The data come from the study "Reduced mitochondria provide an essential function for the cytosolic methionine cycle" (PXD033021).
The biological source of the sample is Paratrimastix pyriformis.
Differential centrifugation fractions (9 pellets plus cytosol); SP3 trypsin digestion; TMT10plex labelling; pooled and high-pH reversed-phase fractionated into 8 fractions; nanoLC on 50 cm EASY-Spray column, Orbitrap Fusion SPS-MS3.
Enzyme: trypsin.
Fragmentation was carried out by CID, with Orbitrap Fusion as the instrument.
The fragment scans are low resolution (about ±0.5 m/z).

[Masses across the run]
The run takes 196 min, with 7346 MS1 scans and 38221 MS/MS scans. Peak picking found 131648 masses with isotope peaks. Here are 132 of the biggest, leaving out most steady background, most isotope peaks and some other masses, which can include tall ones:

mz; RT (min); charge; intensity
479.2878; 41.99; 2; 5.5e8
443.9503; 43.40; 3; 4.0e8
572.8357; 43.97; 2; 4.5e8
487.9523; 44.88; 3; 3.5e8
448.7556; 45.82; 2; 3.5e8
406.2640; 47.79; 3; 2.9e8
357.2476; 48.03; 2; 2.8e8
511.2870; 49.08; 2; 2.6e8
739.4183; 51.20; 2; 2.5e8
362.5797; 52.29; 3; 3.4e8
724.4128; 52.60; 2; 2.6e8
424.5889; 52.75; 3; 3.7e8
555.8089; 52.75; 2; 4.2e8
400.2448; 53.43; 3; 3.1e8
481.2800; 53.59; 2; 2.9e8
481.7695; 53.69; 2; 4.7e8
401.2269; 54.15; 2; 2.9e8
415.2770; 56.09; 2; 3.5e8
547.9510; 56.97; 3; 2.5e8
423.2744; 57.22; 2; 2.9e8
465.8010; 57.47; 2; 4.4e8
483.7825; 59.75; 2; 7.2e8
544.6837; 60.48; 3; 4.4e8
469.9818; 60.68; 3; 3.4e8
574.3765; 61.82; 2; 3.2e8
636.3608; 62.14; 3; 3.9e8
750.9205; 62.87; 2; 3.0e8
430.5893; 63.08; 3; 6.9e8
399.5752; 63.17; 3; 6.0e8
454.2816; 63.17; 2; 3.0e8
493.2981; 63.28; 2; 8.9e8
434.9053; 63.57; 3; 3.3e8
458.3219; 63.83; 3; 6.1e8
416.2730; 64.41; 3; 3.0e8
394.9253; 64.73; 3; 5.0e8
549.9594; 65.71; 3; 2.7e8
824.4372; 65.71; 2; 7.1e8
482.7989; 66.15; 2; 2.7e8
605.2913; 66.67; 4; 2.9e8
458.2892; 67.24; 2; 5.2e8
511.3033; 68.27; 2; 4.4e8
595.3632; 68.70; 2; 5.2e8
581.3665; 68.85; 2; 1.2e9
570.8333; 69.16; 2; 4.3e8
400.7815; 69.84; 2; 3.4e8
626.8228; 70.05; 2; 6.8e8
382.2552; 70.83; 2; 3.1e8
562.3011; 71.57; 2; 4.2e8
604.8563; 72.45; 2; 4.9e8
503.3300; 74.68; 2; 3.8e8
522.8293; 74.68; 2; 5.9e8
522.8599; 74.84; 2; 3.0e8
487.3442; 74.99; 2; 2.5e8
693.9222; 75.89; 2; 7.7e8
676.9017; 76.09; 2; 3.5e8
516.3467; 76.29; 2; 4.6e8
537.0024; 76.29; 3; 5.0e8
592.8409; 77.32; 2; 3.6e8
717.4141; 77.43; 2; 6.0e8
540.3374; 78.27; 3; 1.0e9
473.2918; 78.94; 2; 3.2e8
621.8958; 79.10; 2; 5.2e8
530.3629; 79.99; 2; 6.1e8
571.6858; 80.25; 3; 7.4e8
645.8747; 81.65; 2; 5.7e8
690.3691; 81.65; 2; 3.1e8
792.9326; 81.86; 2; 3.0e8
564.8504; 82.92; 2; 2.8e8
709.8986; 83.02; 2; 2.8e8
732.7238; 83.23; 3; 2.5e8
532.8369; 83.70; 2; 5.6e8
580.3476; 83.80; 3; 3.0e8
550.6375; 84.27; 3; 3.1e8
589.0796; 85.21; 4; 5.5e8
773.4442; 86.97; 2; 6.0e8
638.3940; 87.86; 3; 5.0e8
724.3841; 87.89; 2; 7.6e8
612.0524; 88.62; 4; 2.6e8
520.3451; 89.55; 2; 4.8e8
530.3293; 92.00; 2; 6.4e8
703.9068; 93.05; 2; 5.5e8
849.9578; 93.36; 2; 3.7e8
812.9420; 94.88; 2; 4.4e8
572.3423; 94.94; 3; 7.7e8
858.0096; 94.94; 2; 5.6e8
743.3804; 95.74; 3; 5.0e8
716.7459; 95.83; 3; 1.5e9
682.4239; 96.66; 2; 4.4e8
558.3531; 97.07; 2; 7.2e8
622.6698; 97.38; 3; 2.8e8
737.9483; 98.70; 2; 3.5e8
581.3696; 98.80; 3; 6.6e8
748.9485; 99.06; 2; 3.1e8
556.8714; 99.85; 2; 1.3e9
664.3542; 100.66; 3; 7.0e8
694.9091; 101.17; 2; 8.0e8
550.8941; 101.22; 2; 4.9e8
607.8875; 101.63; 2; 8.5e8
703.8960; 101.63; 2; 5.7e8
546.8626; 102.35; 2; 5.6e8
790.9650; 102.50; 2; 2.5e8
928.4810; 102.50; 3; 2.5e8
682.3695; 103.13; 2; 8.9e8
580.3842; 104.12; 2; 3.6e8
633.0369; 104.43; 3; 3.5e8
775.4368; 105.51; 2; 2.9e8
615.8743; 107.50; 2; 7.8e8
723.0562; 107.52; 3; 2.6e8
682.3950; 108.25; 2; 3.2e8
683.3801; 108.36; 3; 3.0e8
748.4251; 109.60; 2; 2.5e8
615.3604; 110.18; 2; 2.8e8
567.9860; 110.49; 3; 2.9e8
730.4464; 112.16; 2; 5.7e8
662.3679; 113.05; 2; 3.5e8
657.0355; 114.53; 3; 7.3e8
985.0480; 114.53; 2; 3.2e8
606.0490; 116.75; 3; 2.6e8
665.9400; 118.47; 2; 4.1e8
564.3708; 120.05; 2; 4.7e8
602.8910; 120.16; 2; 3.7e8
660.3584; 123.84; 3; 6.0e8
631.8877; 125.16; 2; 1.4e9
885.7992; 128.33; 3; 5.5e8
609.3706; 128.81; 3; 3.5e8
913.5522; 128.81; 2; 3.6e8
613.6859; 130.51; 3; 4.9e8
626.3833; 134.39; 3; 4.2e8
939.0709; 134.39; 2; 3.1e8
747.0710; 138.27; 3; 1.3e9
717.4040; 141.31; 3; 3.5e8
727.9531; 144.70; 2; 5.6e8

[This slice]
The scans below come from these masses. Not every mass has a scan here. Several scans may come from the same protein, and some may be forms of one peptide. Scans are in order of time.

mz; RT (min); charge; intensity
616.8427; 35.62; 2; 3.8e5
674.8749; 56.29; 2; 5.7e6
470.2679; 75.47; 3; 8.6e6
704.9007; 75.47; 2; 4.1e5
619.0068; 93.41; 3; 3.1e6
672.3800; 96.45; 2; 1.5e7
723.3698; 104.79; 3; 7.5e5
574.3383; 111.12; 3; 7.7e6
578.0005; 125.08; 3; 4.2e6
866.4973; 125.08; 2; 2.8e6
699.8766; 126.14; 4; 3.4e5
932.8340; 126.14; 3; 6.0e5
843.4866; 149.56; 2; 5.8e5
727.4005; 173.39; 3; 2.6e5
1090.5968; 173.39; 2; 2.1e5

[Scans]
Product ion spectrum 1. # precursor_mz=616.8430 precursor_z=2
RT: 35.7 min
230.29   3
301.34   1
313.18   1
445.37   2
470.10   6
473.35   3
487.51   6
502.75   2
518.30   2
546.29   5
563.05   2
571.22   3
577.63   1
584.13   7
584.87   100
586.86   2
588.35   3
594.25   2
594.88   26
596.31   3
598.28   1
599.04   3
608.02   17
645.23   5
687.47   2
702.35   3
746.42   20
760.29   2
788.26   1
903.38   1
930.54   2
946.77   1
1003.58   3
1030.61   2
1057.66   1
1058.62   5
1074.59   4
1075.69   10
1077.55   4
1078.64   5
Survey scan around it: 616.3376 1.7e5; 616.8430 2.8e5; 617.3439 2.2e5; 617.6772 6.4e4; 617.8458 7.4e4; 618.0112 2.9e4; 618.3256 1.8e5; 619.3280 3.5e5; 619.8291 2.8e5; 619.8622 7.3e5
Annotated peaks: y5 at 588.35, b4 at 546.29, b6 at 746.42, b8 at 930.54, b9 at 1058.62, y5-NH3 at 571.22, parent-H2O++ at 608.02
Call: [+229.1629]-GGTTVTPSQR (99%)

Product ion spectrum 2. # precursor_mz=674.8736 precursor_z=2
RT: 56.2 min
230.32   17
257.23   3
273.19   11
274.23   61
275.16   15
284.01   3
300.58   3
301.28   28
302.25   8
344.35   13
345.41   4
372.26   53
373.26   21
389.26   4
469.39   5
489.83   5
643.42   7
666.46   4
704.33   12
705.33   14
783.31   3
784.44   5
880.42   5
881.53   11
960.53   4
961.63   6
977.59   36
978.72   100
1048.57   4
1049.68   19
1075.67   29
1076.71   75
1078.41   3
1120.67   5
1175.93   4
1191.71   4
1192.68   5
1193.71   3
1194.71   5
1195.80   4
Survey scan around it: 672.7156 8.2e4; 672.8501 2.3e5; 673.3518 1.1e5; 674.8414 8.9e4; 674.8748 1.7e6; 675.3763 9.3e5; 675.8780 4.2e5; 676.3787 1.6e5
Annotated peaks: y2 at 274.23, y3 at 389.26, y8 at 880.42, y9 at 977.59, y10 at 1048.57, b1 at 301.28, b2 at 372.26, b3 at 469.39, b9 at 1075.67, y2-NH3 at 257.23, a1 at 273.19, a2 at 344.35
Call: [+229.1629]-AAPPPPAEDVR (99%)

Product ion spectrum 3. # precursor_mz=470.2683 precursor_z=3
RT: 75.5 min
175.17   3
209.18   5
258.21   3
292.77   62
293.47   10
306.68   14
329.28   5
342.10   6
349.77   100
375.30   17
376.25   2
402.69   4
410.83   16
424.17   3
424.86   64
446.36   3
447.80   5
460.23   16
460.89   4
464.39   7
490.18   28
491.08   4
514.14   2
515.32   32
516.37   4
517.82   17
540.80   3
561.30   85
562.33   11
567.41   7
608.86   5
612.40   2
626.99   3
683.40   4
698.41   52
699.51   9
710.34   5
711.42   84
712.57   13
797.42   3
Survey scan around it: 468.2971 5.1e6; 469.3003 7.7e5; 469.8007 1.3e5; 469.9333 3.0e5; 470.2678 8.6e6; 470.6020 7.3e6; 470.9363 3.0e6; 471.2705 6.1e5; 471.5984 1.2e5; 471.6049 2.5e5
Annotated peaks: y1 at 175.17, y3 at 375.30, y4 at 490.18, y5 at 561.30, y6 at 698.41, y6++ at 349.77, y7 at 797.42, y8++ at 447.80, y9++ at 540.80, b1 at 329.28, b2 at 515.32, b3 at 612.40, b3++ at 306.68, b4 at 711.42, b5++ at 424.86, b6++ at 460.23, b7++ at 517.82, b8++ at 567.41, b9-H2O++ at 608.86, a4 at 683.40, y3 iso1 at 376.25, y4 iso1 at 491.08, b2 iso1 at 516.37, y5 iso1 at 562.33, y6 iso1 at 699.51, b4 iso1 at 712.57
Call: [+229.1629]-VWPVHADVTR (99%)

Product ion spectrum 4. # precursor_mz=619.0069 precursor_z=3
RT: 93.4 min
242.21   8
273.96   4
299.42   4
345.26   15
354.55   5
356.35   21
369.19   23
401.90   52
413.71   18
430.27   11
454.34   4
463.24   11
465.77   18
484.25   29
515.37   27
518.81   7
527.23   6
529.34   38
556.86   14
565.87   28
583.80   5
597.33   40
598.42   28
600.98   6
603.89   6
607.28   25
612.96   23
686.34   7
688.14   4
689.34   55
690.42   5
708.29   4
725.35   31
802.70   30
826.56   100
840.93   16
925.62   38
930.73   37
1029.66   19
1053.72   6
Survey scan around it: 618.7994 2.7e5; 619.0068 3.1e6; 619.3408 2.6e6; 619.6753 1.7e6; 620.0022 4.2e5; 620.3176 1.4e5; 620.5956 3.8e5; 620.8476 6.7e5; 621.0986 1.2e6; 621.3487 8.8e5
Annotated peaks: y3 at 369.19, y4 at 484.25, y5 at 597.33, y5++ at 299.42, y6 at 725.35, y7 at 826.56, y7++ at 413.71, y8 at 925.62, y8++ at 463.24, y9 at 1053.72, y9++ at 527.23, y10++ at 583.80, b2 at 430.27, b3 at 529.34, b4 at 689.34, b4++ at 345.26, b5++ at 401.90, b6 at 930.73, b6++ at 465.77, b7 at 1029.66, b7++ at 515.37, b8++ at 565.87, b10++ at 686.34, b13++ at 840.93, y6-NH3 at 708.29, y8-H2O++ at 454.34, b8-H2O++ at 556.86, parent-H2O+++ at 612.96, b4 iso1 at 690.42
Call: [+229.1629]-SIVC[+57.0215]LQVTQLDGHR (99%)

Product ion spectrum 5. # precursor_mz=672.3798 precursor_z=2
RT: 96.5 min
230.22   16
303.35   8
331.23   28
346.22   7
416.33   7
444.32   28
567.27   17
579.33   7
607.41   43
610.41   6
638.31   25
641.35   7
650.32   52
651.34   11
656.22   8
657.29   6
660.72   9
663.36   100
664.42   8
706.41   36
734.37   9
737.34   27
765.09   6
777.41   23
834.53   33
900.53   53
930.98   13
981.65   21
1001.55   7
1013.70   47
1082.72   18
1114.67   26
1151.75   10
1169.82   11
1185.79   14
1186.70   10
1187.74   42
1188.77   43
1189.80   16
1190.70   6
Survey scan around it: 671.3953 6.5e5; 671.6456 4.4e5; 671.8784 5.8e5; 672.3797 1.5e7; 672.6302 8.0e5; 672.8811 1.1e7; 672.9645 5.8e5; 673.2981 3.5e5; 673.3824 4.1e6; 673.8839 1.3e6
Annotated peaks: y5 at 567.27, y6 at 638.31, y7 at 737.34, y8 at 900.53, y9 at 1013.70, b1 at 331.23, b2 at 444.32, b3 at 607.41, b4 at 706.41, b5 at 777.41, b6 at 834.53, b7 at 981.65, b8 at 1082.72, y3-NH3 at 346.22, b9-H2O at 1151.75, a1 at 303.35, a2 at 416.33, a3 at 579.33, parent-H2O++ at 663.36
Call: [+229.1629]-TLYVAGFTSR (99%)

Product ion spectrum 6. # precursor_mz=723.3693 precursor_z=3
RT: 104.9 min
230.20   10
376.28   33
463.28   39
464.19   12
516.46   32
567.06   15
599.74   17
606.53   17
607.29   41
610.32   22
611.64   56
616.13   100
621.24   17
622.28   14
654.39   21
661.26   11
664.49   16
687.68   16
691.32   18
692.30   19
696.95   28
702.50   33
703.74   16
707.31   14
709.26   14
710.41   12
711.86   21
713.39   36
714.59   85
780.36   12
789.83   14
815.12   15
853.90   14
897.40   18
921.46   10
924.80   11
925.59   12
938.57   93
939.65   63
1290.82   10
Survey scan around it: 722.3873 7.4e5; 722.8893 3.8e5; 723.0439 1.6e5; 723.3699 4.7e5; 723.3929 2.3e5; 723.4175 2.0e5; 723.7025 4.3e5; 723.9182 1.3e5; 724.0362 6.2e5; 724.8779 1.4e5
Annotated peaks: y1 at 376.28, y2 at 463.28, y3 at 610.32, y9++ at 616.13, y13++ at 815.12, b8 at 938.57, b10++ at 567.06, b14++ at 780.36, b15++ at 853.90, b16++ at 897.40, y4-H2O at 707.31, b11-H2O++ at 606.53, b13-H2O++ at 713.39, y6-H2O or b8-NH3 at 921.46, y2 iso1 at 464.19
Call: [+42.0106]-MQTHPETAPPPTIDFSK[+229.1629] (90%)

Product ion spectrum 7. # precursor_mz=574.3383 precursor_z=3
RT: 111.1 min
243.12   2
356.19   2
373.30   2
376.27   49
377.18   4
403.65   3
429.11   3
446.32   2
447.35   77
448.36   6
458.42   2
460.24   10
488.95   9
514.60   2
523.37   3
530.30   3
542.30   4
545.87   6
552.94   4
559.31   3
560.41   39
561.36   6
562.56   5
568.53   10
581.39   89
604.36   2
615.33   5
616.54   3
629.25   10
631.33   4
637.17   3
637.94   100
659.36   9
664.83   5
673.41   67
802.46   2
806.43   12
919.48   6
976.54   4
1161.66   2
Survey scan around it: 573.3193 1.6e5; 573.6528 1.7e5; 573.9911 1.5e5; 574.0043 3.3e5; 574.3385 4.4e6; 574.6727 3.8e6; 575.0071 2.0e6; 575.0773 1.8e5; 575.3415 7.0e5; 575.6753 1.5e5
Annotated peaks: y1 at 376.27, y2 at 447.35, y3 at 560.41, y6 at 802.46, b3 at 530.30, b4 at 659.36, b5 at 806.43, b6 at 919.48, b6++ at 460.24, b7 at 976.54, b7++ at 488.95, b8++ at 545.87, b9 at 1161.66, b9++ at 581.39, b10++ at 637.94, b11++ at 673.41, y3-H2O at 542.30, b10-H2O++ or b10-NH3++ at 629.25, parent-H2O+++ at 568.53, y1 iso1 at 377.18, y2 iso1 at 448.36, y3 iso1 at 561.36
Call: [+229.1629]-SNVEFLGNALAK[+229.1629] (99%)

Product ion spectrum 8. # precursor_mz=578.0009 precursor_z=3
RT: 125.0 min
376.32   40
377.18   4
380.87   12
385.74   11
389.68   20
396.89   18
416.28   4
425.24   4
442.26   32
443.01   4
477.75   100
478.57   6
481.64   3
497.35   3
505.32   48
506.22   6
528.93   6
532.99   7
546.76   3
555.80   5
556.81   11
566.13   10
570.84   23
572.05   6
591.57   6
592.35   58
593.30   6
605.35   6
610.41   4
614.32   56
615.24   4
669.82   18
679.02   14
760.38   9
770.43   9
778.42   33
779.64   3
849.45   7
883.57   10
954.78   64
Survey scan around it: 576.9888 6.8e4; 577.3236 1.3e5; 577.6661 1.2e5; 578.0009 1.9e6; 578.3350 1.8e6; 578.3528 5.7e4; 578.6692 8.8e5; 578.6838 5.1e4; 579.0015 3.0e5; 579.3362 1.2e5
Annotated peaks: y1 at 376.32, y2 at 505.32, y3 at 592.35, y4 at 778.42, y4++ at 389.68, y5 at 849.45, y5++ at 425.24, b3 at 497.35, b4 at 610.41, b5 at 770.43, b5++ at 385.74, b6 at 883.57, b6++ at 442.26, b7++ at 477.75, b8++ at 570.84, b9++ at 614.32, b10++ at 679.02, y4-H2O at 760.38, y5-H2O++ at 416.28, b9-H2O++ at 605.35, b10-H2O++ at 669.82, y1 iso1 at 377.18, y2 iso1 at 506.22, y3 iso1 at 593.30
Call: [+229.1629]-APVLC[+57.0215]LAWSEK[+229.1629] (99%)

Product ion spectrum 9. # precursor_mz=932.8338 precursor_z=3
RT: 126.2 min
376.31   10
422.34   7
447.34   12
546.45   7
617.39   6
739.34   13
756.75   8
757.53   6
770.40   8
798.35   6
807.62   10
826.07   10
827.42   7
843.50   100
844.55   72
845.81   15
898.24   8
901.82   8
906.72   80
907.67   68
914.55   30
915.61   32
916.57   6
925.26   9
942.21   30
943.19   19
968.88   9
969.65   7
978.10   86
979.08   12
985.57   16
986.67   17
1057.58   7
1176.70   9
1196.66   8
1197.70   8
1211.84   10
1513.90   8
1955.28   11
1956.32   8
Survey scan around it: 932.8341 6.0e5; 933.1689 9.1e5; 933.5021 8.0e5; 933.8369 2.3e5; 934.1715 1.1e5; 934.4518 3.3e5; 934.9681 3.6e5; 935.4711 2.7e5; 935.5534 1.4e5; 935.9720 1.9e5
Annotated peaks: y1 at 376.31, y2 at 447.34, y3 at 546.45, y4 at 617.39, y6 at 843.50, y6++ at 422.34, y7 at 914.55, y8 at 985.57, b4 at 739.34, b9 at 1196.66, b12++ at 756.75, b15++ at 906.72, b16++ at 942.21, b17-H2O++ or b17-NH3++ at 968.88, b9 iso1 at 1197.70
Call: [+229.1629]-SYQMSVGTLTDVTQAAAPEAVAK[+229.1629] (99%)

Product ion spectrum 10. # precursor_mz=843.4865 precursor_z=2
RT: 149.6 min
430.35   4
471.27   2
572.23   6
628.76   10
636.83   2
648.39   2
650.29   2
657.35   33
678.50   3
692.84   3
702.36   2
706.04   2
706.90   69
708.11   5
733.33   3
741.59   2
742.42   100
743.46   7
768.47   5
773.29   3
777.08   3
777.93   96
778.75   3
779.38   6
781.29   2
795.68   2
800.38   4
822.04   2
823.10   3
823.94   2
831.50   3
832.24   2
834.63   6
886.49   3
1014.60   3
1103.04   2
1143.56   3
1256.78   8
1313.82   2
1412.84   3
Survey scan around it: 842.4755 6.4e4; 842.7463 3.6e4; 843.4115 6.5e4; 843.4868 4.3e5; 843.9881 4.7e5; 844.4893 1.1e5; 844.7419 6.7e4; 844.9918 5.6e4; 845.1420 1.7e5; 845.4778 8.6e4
Annotated peaks: y5 at 430.35, y8 at 800.38, b2 at 471.27, b5 at 702.36, b6 at 773.29, b7 at 886.49, b8 at 1014.60, b9 at 1143.56, b10 at 1256.78, b10++ at 628.76, b12 at 1412.84, parent-H2O++ at 834.63
Call: [+229.1629]-QLGSSAIQELGVAAL (90%)

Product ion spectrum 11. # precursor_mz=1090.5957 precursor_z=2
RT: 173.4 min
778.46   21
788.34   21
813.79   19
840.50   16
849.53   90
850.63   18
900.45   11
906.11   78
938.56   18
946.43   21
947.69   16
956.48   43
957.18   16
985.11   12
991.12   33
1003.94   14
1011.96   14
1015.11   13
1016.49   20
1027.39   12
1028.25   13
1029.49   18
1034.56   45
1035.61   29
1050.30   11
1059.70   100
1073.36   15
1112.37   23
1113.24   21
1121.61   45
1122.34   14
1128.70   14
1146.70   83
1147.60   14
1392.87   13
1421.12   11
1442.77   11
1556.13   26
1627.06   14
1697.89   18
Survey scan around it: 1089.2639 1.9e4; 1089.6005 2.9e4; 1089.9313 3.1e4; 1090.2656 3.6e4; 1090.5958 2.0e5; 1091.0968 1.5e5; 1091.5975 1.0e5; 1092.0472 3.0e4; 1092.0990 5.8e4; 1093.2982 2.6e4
Annotated peaks: y10 at 1034.56, y11 at 1121.61, y14 at 1392.87, b5 at 788.34, b7 at 946.43, b8 at 1059.70, b9 at 1146.70, b12 at 1442.77, b13 at 1556.13, b14 at 1627.06, b15 at 1697.89, y10-H2O at 1016.49, b9-H2O at 1128.70, y10 iso1 at 1035.61, b9 iso1 at 1147.60
Call: [+229.1629]-TNVLMGTLSPAQLAAITSY (90%)

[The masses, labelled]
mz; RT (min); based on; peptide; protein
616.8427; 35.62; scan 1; [+229.1629]-GGTTVTPSQR; RRM domain-containing protein (A0ABQ8UEJ0)
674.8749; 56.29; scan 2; [+229.1629]-AAPPPPAEDVR; COMPASS component SPP1 (A0ABQ8UI68)
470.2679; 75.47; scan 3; [+229.1629]-VWPVHADVTR; WD-40 repeat protein (A0ABQ8UCF2)
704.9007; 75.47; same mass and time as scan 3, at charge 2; [+229.1629]-VWPVHADVTR; WD-40 repeat protein (A0ABQ8UCF2)
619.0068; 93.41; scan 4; [+229.1629]-SIVC[+57.0215]LQVTQLDGHR; WD-40 repeat protein (A0ABQ8UCF2)
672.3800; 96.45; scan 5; [+229.1629]-TLYVAGFTSR; RRM domain-containing protein (A0ABQ8UEJ0)
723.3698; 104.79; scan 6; [+42.0106]-MQTHPETAPPPTIDFSK[+229.1629]; RRM domain-containing protein (A0ABQ8UEJ0)
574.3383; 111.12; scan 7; [+229.1629]-SNVEFLGNALAK[+229.1629]; COMPASS component SPP1 (A0ABQ8UI68)
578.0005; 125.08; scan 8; [+229.1629]-APVLC[+57.0215]LAWSEK[+229.1629]; WD-40 repeat protein (A0ABQ8UCF2)
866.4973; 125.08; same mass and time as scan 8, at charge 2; [+229.1629]-APVLC[+57.0215]LAWSEK[+229.1629]; WD-40 repeat protein (A0ABQ8UCF2)
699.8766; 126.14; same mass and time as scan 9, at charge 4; [+229.1629]-SYQMSVGTLTDVTQAAAPEAVAK[+229.1629]; COMPASS component SPP1 (A0ABQ8UI68)
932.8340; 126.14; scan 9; [+229.1629]-SYQMSVGTLTDVTQAAAPEAVAK[+229.1629]; COMPASS component SPP1 (A0ABQ8UI68)
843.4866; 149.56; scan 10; [+229.1629]-QLGSSAIQELGVAAL; WD-40 repeat protein (A0ABQ8UCF2)
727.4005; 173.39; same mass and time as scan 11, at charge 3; [+229.1629]-TNVLMGTLSPAQLAAITSY; COMPASS component SPP1 (A0ABQ8UI68)
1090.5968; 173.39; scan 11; [+229.1629]-TNVLMGTLSPAQLAAITSY; COMPASS component SPP1 (A0ABQ8UI68)

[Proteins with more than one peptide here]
- Scans 1, 5 and 6: 3 peptides of RRM domain-containing protein (PAPYR_6800, A0ABQ8UEJ0). These scans cover residues 1-17, 70-79 and 437-446 of its 1067 residues.
- Scans 2, 7, 9 and 11: 4 peptides of COMPASS component SPP1 (PAPYR_6242, A0ABQ8UI68). These scans cover residues 31-41, 282-321 and 438-449 of its 643 residues.
- Scans 3, 4, 8 and 10: 4 peptides of WD-40 repeat protein (PAPYR_7682, A0ABQ8UCF2). These scans cover residues 223-233, 267-280, 412-426 and 581-590 of its 973 residues.